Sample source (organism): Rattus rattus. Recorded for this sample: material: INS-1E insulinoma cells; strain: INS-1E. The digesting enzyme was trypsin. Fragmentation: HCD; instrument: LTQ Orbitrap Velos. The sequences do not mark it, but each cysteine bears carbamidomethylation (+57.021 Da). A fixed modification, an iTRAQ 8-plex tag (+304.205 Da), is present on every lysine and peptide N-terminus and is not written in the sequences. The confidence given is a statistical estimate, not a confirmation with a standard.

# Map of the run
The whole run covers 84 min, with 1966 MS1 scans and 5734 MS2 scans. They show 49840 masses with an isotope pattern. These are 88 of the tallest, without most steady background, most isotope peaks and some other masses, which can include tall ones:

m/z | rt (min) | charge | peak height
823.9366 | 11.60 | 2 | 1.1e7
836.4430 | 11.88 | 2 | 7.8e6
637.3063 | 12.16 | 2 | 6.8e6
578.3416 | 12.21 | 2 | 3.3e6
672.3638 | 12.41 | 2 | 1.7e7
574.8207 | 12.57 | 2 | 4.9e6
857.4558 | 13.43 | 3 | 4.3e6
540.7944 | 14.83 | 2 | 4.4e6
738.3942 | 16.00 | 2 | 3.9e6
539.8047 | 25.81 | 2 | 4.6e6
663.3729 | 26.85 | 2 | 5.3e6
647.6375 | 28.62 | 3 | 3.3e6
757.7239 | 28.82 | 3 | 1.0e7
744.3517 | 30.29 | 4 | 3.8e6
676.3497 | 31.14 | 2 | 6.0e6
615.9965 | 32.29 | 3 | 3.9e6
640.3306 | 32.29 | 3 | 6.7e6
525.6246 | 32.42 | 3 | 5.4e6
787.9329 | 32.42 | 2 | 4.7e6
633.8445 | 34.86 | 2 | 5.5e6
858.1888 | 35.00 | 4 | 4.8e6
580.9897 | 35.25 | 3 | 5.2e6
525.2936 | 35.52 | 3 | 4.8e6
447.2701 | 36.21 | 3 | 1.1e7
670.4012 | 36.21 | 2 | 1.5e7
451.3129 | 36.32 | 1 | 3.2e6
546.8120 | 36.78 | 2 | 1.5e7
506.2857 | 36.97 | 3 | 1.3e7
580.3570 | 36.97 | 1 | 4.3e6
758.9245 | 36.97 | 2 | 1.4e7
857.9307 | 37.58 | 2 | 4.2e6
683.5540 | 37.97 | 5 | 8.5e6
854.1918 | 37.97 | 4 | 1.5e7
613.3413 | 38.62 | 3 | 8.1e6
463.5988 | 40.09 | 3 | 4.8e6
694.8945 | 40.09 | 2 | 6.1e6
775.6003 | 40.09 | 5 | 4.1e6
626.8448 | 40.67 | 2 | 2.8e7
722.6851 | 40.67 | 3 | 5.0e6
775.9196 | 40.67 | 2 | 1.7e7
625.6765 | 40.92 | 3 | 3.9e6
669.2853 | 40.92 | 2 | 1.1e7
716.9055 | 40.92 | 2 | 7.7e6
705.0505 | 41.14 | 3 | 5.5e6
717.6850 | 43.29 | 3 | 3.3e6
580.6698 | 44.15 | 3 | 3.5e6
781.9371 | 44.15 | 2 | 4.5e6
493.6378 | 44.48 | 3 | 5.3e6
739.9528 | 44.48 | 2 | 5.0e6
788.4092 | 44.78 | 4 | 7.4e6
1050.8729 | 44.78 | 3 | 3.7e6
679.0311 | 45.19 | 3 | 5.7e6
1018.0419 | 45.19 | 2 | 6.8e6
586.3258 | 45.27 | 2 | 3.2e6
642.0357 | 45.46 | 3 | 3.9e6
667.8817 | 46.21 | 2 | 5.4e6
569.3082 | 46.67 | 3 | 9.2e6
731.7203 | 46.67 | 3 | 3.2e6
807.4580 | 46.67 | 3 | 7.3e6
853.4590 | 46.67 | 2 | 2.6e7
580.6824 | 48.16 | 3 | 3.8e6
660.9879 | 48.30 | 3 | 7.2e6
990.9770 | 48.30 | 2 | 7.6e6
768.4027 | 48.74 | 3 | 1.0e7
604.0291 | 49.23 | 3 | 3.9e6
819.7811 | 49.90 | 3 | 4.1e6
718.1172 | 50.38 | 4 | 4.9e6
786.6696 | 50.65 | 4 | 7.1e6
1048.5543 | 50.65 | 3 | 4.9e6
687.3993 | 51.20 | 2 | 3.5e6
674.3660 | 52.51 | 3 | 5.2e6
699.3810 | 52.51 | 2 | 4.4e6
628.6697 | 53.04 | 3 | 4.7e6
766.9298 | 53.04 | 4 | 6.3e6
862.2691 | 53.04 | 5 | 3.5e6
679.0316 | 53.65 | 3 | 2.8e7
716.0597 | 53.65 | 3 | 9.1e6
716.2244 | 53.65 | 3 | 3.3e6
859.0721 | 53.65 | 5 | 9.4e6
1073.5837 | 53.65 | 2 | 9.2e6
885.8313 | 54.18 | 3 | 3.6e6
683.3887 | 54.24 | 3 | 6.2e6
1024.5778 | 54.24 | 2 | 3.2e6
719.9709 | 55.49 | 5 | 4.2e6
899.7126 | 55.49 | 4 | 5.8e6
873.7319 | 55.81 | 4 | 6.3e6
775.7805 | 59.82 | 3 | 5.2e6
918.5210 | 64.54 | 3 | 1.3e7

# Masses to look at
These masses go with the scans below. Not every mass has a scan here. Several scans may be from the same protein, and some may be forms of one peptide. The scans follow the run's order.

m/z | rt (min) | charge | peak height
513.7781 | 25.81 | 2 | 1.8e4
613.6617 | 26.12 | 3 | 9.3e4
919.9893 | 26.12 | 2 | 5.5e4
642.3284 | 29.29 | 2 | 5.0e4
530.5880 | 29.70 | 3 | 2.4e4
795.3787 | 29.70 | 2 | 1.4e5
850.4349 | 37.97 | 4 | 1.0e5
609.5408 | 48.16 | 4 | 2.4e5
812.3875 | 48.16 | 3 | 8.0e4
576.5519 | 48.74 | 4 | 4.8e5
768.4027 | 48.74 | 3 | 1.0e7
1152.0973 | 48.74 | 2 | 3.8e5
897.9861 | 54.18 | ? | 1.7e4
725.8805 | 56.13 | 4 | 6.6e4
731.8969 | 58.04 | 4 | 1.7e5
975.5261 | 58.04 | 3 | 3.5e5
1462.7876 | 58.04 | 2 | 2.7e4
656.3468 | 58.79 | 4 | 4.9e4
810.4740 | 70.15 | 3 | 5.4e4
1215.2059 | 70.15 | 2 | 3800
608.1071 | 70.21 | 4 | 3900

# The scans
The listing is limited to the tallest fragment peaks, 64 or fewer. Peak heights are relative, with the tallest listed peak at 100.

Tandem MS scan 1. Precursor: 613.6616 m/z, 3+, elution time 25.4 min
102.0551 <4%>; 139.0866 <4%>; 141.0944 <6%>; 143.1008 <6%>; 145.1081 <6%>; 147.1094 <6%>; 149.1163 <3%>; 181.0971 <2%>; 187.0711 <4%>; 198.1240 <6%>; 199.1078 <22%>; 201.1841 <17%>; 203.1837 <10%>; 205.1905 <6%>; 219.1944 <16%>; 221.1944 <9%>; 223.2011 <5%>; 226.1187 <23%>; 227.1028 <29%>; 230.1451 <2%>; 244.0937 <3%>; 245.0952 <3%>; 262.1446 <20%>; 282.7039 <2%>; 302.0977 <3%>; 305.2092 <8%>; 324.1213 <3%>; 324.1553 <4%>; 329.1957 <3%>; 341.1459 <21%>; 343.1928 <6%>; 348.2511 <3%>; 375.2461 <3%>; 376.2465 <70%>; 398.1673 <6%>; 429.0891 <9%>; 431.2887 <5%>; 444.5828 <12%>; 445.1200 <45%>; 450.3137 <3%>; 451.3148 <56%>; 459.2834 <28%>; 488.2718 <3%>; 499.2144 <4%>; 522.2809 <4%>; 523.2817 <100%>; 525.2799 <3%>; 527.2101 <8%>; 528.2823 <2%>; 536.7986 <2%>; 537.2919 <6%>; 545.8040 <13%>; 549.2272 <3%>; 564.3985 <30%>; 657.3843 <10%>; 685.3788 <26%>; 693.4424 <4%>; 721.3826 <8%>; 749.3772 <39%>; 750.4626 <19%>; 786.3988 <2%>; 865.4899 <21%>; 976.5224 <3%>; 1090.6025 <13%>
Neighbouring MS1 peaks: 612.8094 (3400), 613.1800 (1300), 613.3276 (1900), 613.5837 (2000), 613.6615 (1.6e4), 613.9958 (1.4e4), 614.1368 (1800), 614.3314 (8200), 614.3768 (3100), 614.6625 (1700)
Annotated peaks:
  451.3148 y1
  564.3985 y2
  282.7039 y2 2+
  693.4424 y3
  750.4626 y4
  865.4899 y5
  1090.6025 y7
  545.8040 y7 2+
  376.2465 b1
  523.2817 b2
  749.3772 b4
  976.5224 y6-NH3
  488.2718 y6-H2O 2+
  536.7986 y7-H2O 2+
  537.2919 y7-NH3 2+
  459.2834 b2-CH4SO
  685.3788 b4-CH4SO
  348.2511 a1
  721.3826 a4
  187.0711 internal-GE
  198.1240 internal-PQ-CO
  199.1078 internal-PE-CO
  226.1187 internal-PQ
  227.1028 internal-PE
  244.0937 internal-QD
  245.0952 internal-M[+15.9949]P
  302.0977 internal-DGE
  324.1553 internal-PEP
  341.1459 internal-PQD
  398.1673 internal-PQDG
  527.2101 internal-PQDGE
  102.0551 immonium E
  305.2092 intact tag
Assignment: AM[+15.9949]PEPQDGELK, probability 0.99

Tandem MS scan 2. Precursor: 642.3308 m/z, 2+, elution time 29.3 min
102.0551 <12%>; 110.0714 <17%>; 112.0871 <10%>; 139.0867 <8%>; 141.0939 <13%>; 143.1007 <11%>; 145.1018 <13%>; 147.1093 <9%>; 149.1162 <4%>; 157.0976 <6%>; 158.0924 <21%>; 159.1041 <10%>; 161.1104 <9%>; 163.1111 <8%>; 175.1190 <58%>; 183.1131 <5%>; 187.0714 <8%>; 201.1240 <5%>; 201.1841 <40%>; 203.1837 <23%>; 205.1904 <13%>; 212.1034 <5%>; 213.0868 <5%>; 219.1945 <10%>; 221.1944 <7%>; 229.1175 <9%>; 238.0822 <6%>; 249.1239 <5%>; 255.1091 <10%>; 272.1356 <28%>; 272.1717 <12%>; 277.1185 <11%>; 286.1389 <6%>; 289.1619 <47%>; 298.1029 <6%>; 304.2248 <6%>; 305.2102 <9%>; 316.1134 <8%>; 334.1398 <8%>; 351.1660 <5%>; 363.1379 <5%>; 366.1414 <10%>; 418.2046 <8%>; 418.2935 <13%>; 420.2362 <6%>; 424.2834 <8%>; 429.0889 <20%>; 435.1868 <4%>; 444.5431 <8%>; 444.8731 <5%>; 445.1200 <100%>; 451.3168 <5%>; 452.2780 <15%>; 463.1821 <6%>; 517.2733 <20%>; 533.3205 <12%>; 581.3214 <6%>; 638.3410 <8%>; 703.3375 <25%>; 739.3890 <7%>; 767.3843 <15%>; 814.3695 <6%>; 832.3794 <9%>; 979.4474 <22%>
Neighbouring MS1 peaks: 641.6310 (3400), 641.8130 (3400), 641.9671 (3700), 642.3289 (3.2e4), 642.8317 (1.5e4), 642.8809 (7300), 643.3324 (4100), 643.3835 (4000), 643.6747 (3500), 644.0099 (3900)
Annotated peaks:
  175.1190 y1
  289.1619 y2
  418.2046 y3
  517.2733 y4
  703.3375 y6
  832.3794 y7
  452.2780 b1
  581.3214 b2
  638.3410 b3
  767.3843 b4
  158.0924 y1-NH3
  272.1356 y2-NH3
  814.3695 y7-H2O
  424.2834 a1
  739.3890 a4
  286.1389 internal-GEV
  298.1029 internal-EGE-H2O
  316.1134 internal-EGE
  102.0551 immonium E
  112.0871 immonium R-NH3
  305.2102 intact tag
Assignment: FEGEVENR, probability 0.99

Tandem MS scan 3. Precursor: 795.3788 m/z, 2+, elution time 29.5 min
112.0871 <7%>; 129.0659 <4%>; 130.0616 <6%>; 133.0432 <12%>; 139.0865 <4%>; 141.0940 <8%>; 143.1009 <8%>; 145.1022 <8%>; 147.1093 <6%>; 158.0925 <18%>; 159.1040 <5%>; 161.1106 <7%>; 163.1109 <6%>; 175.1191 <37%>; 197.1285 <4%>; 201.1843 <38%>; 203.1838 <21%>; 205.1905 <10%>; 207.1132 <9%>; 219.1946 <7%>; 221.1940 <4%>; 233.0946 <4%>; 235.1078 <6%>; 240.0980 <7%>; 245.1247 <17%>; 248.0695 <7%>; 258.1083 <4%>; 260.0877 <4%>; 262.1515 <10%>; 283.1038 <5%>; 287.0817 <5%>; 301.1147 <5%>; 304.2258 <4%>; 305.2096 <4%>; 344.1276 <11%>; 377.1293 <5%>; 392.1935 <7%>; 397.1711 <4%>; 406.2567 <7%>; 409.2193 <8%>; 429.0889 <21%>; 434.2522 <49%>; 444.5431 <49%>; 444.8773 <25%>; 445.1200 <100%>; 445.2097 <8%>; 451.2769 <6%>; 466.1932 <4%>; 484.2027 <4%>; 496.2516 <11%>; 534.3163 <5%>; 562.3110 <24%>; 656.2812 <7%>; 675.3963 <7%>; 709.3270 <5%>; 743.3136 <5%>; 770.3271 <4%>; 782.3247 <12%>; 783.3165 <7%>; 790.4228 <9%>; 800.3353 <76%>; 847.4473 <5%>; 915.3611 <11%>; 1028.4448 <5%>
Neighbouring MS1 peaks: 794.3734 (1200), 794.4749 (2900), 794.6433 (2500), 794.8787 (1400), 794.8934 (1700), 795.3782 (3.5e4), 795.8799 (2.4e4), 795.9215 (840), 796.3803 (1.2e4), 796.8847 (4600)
Annotated peaks:
  175.1191 y1
  262.1515 y2
  409.2193 y3
  496.2516 y4
  656.2812 y5
  743.3136 y6
  800.3353 y7
  915.3611 y8
  1028.4448 y9
  434.2522 b1
  562.3110 b2
  675.3963 b3
  790.4228 b4
  847.4473 b5
  158.0925 y1-NH3
  245.1247 y2-NH3
  392.1935 y3-NH3
  782.3247 y7-H2O
  406.2567 a1
  534.3163 a2
  207.1132 internal-SF-CO
  235.1078 internal-SF
  248.0695 internal-SC
  260.0877 internal-DGS
  112.0871 immonium R-NH3
  133.0432 immonium C(cam)
  305.2096 intact tag
  783.3165 y7-H2O isotope
Assignment: EQLDGSCSFSR, probability 0.99

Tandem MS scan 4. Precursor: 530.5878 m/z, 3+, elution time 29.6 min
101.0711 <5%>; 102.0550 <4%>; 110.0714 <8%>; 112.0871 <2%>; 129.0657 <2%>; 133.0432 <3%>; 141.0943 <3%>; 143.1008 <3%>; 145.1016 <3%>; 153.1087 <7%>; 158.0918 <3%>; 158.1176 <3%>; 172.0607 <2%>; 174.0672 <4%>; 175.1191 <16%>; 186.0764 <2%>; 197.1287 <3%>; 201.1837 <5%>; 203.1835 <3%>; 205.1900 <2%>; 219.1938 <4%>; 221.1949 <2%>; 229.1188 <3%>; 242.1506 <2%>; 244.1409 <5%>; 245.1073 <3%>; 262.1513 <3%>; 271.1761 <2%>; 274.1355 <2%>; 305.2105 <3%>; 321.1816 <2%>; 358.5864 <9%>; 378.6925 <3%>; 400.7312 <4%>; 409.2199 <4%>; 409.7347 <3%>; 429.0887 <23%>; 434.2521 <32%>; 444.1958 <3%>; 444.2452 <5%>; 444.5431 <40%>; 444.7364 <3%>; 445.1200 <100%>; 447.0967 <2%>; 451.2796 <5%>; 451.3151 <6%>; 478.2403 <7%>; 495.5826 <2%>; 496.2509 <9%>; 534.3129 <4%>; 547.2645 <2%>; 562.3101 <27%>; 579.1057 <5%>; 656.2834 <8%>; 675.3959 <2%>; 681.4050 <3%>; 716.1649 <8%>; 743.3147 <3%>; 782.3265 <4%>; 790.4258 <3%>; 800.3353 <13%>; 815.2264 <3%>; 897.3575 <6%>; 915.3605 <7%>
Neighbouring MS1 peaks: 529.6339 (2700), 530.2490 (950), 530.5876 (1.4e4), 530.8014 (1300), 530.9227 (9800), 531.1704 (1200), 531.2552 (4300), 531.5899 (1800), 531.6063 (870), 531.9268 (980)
The same neutral mass as scan 3, in a different charge state and at about the same time. The peaks in common include that scan's y1, y2, y3, y4, y5, y6, y7 and y8.
Annotated peaks:
  175.1191 y1
  262.1513 y2
  409.2199 y3
  496.2509 y4
  656.2834 y5
  743.3147 y6
  800.3353 y7
  915.3605 y8
  434.2521 b1
  562.3101 b2
  675.3959 b3
  790.4258 b4
  158.0918 y1-NH3
  244.1409 y2-H2O
  478.2403 y4-H2O
  782.3265 y7-H2O
  897.3575 y8-H2O
  101.0711 immonium Q
  102.0550 immonium E
  112.0871 immonium R-NH3
  133.0432 immonium C(cam)
  305.2105 intact tag
Assignment: EQLDGSCSFSR, probability 0.99

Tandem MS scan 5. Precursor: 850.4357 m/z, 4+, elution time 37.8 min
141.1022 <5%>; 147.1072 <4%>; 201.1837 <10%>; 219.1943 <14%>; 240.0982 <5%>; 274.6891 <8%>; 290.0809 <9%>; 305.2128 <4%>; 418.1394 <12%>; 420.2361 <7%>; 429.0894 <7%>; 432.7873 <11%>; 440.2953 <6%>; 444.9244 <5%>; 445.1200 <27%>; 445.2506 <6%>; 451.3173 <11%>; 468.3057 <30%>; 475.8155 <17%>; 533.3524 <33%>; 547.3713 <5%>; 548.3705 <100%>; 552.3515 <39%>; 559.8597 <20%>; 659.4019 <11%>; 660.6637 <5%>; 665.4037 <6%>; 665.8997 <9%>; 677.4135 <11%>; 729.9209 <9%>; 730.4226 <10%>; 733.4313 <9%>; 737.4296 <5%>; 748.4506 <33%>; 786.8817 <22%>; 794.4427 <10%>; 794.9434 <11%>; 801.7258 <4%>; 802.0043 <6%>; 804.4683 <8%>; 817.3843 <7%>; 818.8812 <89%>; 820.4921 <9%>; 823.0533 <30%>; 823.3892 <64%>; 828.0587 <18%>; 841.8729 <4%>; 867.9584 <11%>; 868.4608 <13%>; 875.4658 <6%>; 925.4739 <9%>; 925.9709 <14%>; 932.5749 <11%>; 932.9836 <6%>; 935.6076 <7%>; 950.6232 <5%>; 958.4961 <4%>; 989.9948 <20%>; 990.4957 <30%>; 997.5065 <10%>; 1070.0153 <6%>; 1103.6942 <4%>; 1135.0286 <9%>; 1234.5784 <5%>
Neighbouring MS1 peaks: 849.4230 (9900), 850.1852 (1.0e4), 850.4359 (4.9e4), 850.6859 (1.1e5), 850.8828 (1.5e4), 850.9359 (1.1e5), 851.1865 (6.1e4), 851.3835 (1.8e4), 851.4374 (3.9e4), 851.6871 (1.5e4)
Annotated peaks:
  451.3173 y1
  548.3705 y2
  274.6891 y2 2+
  677.4135 y3
  748.4506 y4
  932.5749 y6
  440.2953 b3 2+
  950.6232 b4
  475.8155 b4 2+
  559.8597 b6 2+
  737.4296 b9 2+
  659.4019 y3-H2O
  418.1394 internal-CEQ
  305.2128 intact tag
Assignment: KAAAPAPEEEMDECEQALAAEPK as its M+1 isotope, probability 0.45 / KAAAPAPEEEMDECEQ[+0.9840]ALAAEPK, probability 0.45

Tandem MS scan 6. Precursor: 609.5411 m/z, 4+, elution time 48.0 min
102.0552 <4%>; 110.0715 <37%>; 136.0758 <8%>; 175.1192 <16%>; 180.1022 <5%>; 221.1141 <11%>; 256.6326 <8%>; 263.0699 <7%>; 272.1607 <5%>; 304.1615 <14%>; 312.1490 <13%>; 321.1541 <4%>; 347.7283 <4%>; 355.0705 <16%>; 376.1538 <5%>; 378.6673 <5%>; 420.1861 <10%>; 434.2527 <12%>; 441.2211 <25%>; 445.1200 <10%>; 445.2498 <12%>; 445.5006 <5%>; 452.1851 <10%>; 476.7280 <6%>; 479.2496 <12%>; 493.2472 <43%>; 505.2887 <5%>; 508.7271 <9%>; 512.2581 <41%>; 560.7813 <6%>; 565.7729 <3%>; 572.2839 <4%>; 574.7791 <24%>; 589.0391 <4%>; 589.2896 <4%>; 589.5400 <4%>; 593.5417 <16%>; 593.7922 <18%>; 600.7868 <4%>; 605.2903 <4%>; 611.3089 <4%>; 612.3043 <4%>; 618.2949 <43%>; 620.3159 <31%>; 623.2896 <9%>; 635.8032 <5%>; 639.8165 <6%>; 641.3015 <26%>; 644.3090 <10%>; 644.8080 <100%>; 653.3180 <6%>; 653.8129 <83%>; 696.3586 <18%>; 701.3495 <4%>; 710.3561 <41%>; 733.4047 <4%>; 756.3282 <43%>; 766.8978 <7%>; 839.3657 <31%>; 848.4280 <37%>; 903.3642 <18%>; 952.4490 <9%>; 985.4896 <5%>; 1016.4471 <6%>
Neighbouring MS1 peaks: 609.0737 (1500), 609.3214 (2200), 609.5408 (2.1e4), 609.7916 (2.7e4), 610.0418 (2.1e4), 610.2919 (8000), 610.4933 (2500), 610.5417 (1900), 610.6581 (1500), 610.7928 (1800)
Annotated peaks:
  175.1192 y1
  304.1615 y2
  441.2211 y3
  221.1141 y3 2+
  512.2581 y4
  256.6326 y4 2+
  641.3015 y5
  321.1541 y5 2+
  756.3282 y6
  378.6673 y6 2+
  903.3642 y7
  452.1851 y7 2+
  1016.4471 y8
  508.7271 y8 2+
  600.7868 y10 2+
  644.3090 y11 2+
  434.2527 b1
  505.2887 b2
  620.3159 b3
  733.4047 b4
  848.4280 b5
  985.4896 b6
  493.2472 b6 2+
  574.7791 b7 2+
  618.2949 b8 2+
  653.8129 b9 2+
  710.3561 b10 2+
  766.8978 b11 2+
  623.2896 y5-H2O
  312.1490 y5-H2O 2+
  839.3657 y7-CH4SO
  420.1861 y7-CH4SO 2+
  952.4490 y8-CH4SO
  476.7280 y8-CH4SO 2+
  612.3043 y11-CH4SO 2+
  565.7729 b7-H2O 2+
  644.8080 b9-H2O 2+
  701.3495 b10-H2O 2+
  593.5417 precursor-CH4SO 4+
  605.2903 precursor-NH3 4+
  263.0699 internal-M[+15.9949]D
  272.1607 internal-SAI
  376.1538 internal-IM[+15.9949]D
  445.2498 internal-AIIM[+15.9949]
  102.0552 immonium E
  110.0715 immonium H
  136.0758 immonium Y
  593.7922 precursor-CH4SO 4+ isotope
Assignment: EADLDHYSAIIM[+15.9949]DEAHER, probability 0.99

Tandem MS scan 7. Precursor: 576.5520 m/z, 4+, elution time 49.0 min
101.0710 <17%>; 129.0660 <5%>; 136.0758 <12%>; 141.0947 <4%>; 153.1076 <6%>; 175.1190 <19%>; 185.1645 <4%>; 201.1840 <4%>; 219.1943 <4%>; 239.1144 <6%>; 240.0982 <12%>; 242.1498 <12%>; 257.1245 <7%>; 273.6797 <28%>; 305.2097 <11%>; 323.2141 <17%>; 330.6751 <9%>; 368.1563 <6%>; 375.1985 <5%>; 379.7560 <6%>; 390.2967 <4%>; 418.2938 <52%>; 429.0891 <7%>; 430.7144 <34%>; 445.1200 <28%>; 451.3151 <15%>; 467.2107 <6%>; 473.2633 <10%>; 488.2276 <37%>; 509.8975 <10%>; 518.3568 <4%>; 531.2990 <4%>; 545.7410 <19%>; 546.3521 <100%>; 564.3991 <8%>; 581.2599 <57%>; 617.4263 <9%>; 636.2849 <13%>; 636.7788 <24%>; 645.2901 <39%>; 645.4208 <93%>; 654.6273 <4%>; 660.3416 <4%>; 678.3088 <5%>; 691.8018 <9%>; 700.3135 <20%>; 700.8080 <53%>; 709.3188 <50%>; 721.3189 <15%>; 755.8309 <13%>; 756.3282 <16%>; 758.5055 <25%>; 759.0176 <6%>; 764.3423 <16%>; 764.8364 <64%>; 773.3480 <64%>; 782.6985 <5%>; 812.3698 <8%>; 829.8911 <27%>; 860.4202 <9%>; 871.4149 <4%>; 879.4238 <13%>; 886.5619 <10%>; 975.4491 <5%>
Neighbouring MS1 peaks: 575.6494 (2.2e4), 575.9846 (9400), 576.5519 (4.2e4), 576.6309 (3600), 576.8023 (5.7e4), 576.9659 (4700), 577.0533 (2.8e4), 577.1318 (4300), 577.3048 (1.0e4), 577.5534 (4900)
Annotated peaks:
  175.1190 y1
  375.1985 y3
  531.2990 y4
  660.3416 y5
  330.6751 y5 2+
  860.4202 y7
  430.7144 y7 2+
  975.4491 y8
  488.2276 y8 2+
  545.7410 y9 2+
  581.2599 y10 2+
  645.2901 y11 2+
  709.3188 y12 2+
  773.3480 y13 2+
  829.8911 y14 2+
  879.4238 y15 2+
  418.2938 b1
  546.3521 b2
  645.4208 b3
  758.5055 b4
  886.5619 b5
  636.2849 y11-H2O 2+
  636.7788 y11-NH3 2+
  700.3135 y12-H2O 2+
  700.8080 y12-NH3 2+
  764.3423 y13-H2O 2+
  764.8364 y13-NH3 2+
  518.3568 a2
  617.4263 a3
  242.1498 internal-LQ
  257.1245 internal-QQ
  101.0710 immonium Q
  305.2097 intact tag
Assignment: IQVLQQQADDAEERAER, probability 0.99

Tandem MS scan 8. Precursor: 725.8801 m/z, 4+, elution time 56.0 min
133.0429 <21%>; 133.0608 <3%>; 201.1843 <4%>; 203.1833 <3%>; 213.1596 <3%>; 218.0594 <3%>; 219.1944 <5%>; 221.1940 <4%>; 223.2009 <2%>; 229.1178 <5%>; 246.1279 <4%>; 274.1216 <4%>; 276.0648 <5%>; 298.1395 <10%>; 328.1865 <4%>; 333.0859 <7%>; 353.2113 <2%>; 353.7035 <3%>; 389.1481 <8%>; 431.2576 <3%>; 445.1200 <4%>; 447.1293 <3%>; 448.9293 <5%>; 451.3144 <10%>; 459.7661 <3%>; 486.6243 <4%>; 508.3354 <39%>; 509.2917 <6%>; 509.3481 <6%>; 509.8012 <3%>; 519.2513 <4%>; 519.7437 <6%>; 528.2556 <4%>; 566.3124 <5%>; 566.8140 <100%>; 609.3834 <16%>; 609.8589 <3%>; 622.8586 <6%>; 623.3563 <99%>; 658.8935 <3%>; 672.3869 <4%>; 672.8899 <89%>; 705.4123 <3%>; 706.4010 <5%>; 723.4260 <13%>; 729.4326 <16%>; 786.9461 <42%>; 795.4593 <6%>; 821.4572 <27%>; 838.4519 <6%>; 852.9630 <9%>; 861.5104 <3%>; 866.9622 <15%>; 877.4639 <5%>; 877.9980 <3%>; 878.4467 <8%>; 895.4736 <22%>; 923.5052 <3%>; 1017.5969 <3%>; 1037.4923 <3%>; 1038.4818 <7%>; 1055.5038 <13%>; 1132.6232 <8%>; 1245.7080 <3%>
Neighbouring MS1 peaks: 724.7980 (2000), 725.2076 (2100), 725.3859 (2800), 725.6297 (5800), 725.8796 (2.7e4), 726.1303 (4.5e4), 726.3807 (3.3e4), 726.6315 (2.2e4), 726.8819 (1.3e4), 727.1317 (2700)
Annotated peaks:
  451.3144 y1
  508.3354 y2
  609.3834 y3
  723.4260 y4
  838.4519 y5
  895.4736 y6
  1055.5038 y7
  528.2556 y7 2+
  861.5104 b5
  431.2576 b5 2+
  459.7661 b6 2+
  1017.5969 b7
  1132.6232 b8
  566.8140 b8 2+
  1245.7080 b9
  623.3563 b9 2+
  672.8899 b10 2+
  729.4326 b11 2+
  786.9461 b12 2+
  866.9622 b13 2+
  923.5052 b14 2+
  705.4123 y4-H2O
  706.4010 y4-NH3
  353.2113 y4-H2O 2+
  353.7035 y4-NH3 2+
  877.4639 y6-H2O
  878.4467 y6-NH3
  1037.4923 y7-H2O
  1038.4818 y7-NH3
  519.2513 y7-H2O 2+
  519.7437 y7-NH3 2+
  213.1596 internal-IV
  218.0594 internal-CG
  229.1178 internal-DI
  246.1279 internal-CL-CO
  274.1216 internal-CL
  276.0648 internal-DC
  328.1865 internal-VDI
  333.0859 internal-CGD
  389.1481 internal-LDC
  447.1293 internal-CGDN
  133.0429 immonium C(cam)
Assignment: RISAEGVDIVLDCLCGDNTGK, probability 0.99

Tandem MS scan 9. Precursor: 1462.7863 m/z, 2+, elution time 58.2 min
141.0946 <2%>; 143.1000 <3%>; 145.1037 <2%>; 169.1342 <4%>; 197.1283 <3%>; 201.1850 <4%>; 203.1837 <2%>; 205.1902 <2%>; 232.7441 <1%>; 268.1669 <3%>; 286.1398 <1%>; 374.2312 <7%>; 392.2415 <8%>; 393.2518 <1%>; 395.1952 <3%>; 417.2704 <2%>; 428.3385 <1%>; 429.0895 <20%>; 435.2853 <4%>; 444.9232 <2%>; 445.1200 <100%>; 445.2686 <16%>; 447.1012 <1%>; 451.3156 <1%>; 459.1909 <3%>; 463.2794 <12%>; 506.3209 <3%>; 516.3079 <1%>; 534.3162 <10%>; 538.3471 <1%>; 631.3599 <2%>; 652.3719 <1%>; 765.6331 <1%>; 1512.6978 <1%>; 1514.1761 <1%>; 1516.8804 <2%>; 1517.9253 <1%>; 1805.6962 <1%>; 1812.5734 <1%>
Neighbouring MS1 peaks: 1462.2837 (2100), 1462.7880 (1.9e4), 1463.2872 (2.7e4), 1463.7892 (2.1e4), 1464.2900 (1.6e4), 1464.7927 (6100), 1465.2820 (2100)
Annotated peaks:
  451.3156 y1
  538.3471 y2
  392.2415 b1
  463.2794 b2
  534.3162 b3
  445.2686 b2-H2O
  516.3079 b3-H2O
  435.2853 a2
  506.3209 a3
  268.1669 internal-APV
  286.1398 internal-GLD
  459.1909 internal-PVM[+15.9949]D
  393.2518 b1 isotope
Assignment: SAAPVM[+15.9949]DLLGLDAPVACSIANSK, probability 0.90

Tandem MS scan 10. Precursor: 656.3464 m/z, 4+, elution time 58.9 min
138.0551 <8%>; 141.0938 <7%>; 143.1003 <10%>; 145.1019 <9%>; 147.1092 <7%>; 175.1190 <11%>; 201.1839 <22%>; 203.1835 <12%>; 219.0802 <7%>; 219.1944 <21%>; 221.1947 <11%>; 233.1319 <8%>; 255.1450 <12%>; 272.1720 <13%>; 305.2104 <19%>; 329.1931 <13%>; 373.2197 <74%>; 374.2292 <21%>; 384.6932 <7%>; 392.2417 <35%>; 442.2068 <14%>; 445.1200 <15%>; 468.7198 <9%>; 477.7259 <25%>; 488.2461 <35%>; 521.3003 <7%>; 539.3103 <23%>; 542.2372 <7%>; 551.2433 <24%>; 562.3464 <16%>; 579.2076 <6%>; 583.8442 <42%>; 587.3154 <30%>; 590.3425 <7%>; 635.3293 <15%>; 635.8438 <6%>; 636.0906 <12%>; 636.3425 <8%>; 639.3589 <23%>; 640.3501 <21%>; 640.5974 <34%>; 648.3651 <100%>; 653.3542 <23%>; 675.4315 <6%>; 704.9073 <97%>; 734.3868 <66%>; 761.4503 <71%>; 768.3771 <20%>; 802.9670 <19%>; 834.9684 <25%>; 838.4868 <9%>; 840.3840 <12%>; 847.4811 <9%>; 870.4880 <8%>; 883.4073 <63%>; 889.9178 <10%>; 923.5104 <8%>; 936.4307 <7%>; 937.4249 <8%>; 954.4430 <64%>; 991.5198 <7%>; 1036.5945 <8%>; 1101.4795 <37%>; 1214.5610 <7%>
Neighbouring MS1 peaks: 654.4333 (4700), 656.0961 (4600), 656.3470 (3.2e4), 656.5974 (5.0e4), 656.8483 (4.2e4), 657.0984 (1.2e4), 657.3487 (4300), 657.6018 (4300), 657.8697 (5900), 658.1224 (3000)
Annotated peaks:
  175.1190 y1
  272.1720 y2
  373.2197 y3
  488.2461 y4
  587.3154 y5
  734.3868 y6
  583.8442 y7 2+
  648.3651 y8 2+
  704.9073 y9 2+
  761.4503 y10 2+
  834.9684 y11 2+
  870.4880 y12 2+
  392.2417 b1
  539.3103 b2
  653.3542 b3
  768.3771 b4
  883.4073 b5
  954.4430 b6
  1101.4795 b7
  1214.5610 b8
  255.1450 y2-NH3
  639.3589 y8-H2O 2+
  802.9670 y11-CH4SO 2+
  838.4868 y12-CH4SO 2+
  521.3003 b2-H2O
  936.4307 b6-H2O
  937.4249 b6-NH3
  640.3501 precursor-CH4SO 4+
  219.0802 internal-AM[+15.9949]
  562.3464 internal-EK
  675.4315 internal-IEK
  305.2104 intact tag
  374.2292 y3 isotope
  640.5974 precursor-CH4SO 4+ isotope
Assignment: SFNDDAM[+15.9949]LIEKFVDTPR, probability 0.99

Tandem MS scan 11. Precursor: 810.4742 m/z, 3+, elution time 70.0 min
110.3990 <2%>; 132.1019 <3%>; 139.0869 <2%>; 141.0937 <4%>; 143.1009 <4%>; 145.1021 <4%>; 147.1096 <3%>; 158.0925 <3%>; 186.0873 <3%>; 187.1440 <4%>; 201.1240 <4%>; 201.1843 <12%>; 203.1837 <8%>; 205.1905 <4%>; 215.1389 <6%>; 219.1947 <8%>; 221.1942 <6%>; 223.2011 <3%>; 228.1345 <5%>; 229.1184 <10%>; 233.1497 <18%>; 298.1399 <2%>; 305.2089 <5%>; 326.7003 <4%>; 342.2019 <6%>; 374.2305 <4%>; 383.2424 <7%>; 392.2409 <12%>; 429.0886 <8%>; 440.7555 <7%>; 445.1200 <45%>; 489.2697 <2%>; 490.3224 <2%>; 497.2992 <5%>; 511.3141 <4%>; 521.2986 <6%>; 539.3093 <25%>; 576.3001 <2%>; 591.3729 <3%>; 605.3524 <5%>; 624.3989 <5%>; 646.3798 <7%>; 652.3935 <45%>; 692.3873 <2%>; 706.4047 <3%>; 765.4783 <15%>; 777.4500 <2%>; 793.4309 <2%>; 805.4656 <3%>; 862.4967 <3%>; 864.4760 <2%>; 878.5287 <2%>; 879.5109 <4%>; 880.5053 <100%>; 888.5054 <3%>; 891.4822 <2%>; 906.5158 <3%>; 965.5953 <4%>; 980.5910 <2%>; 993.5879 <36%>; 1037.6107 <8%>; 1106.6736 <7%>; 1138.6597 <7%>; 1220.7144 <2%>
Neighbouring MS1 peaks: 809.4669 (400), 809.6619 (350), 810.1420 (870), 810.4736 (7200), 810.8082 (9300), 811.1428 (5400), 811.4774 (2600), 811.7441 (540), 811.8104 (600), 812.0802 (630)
Annotated peaks:
  132.1019 y1
  233.1497 y2
  980.5910 y6
  1037.6107 y7
  1138.6597 y8
  605.3524 y9 2+
  392.2409 b1
  539.3093 b2
  652.3935 b3
  765.4783 b4
  880.5053 b5
  993.5879 b6
  1106.6736 b7
  1220.7144 b8
  215.1389 y2-H2O
  521.2986 b2-H2O
  862.4967 b5-H2O
  511.3141 a2
  624.3989 a3
  965.5953 a6
  158.0925 internal-NA-CO
  186.0873 internal-NA
  201.1240 internal-SL
  228.1345 internal-LN
  229.1184 internal-LD
  342.2019 internal-LLD
  489.2697 internal-FLLD
  490.3224 internal-GK
  591.3729 internal-TGK
  692.3873 internal-GKDS
  706.4047 internal-TGKD
  305.2089 intact tag
Assignment: SFLLDLLNATGKDSLTL, probability 0.99

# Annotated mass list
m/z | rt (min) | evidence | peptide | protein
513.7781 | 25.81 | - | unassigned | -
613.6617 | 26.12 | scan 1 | AM[+15.9949]PEPQDGELK | Vat1l
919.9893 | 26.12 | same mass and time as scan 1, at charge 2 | AM[+15.9949]PEPQDGELK | Vat1l
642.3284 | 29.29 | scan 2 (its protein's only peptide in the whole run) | FEGEVENR | Akap17a (rests on one peptide)
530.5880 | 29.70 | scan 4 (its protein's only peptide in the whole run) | EQLDGSCSFSR | Ctif (rests on one peptide)
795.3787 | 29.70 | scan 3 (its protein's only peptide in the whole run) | EQLDGSCSFSR | Ctif (rests on one peptide)
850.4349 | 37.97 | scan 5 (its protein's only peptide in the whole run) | KAAAPAPEEEMDECEQALAAEPK as its M+1 isotope (uncertain) | Eef1g (rests on one peptide)
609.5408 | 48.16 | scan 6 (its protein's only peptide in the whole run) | EADLDHYSAIIM[+15.9949]DEAHER | Dhx38 (rests on one peptide)
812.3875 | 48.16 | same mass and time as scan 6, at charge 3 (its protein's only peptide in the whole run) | EADLDHYSAIIM[+15.9949]DEAHER | Dhx38 (rests on one peptide)
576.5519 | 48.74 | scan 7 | IQVLQQQADDAEERAER | Tpm3
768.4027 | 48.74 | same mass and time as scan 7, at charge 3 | IQVLQQQADDAEERAER | Tpm3
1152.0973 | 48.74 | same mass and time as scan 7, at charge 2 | IQVLQQQADDAEERAER | Tpm3
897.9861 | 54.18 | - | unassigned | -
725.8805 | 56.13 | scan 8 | RISAEGVDIVLDCLCGDNTGK | Vat1l
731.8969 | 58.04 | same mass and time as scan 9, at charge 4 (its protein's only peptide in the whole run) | SAAPVM[+15.9949]DLLGLDAPVACSIANSK | Smap2 (rests on one peptide)
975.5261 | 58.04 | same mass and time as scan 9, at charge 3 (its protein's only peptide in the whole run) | SAAPVM[+15.9949]DLLGLDAPVACSIANSK | Smap2 (rests on one peptide)
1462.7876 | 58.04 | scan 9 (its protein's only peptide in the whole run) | SAAPVM[+15.9949]DLLGLDAPVACSIANSK | Smap2 (rests on one peptide)
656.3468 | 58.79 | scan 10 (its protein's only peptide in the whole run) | SFNDDAM[+15.9949]LIEKFVDTPR | Mccc1 (rests on one peptide)
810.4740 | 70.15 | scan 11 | SFLLDLLNATGKDSLTL | Ddx3x
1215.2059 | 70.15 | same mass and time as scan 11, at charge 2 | SFLLDLLNATGKDSLTL | Ddx3x
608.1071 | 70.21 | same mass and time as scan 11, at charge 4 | SFLLDLLNATGKDSLTL | Ddx3x

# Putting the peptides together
- Scans 1 and 8: 2 peptides of Vesicle amine transport 1-like (Vat1l, M0R3N4, Rattus norvegicus). These scans cover residues 60-70 and 239-259 of its 417 residues.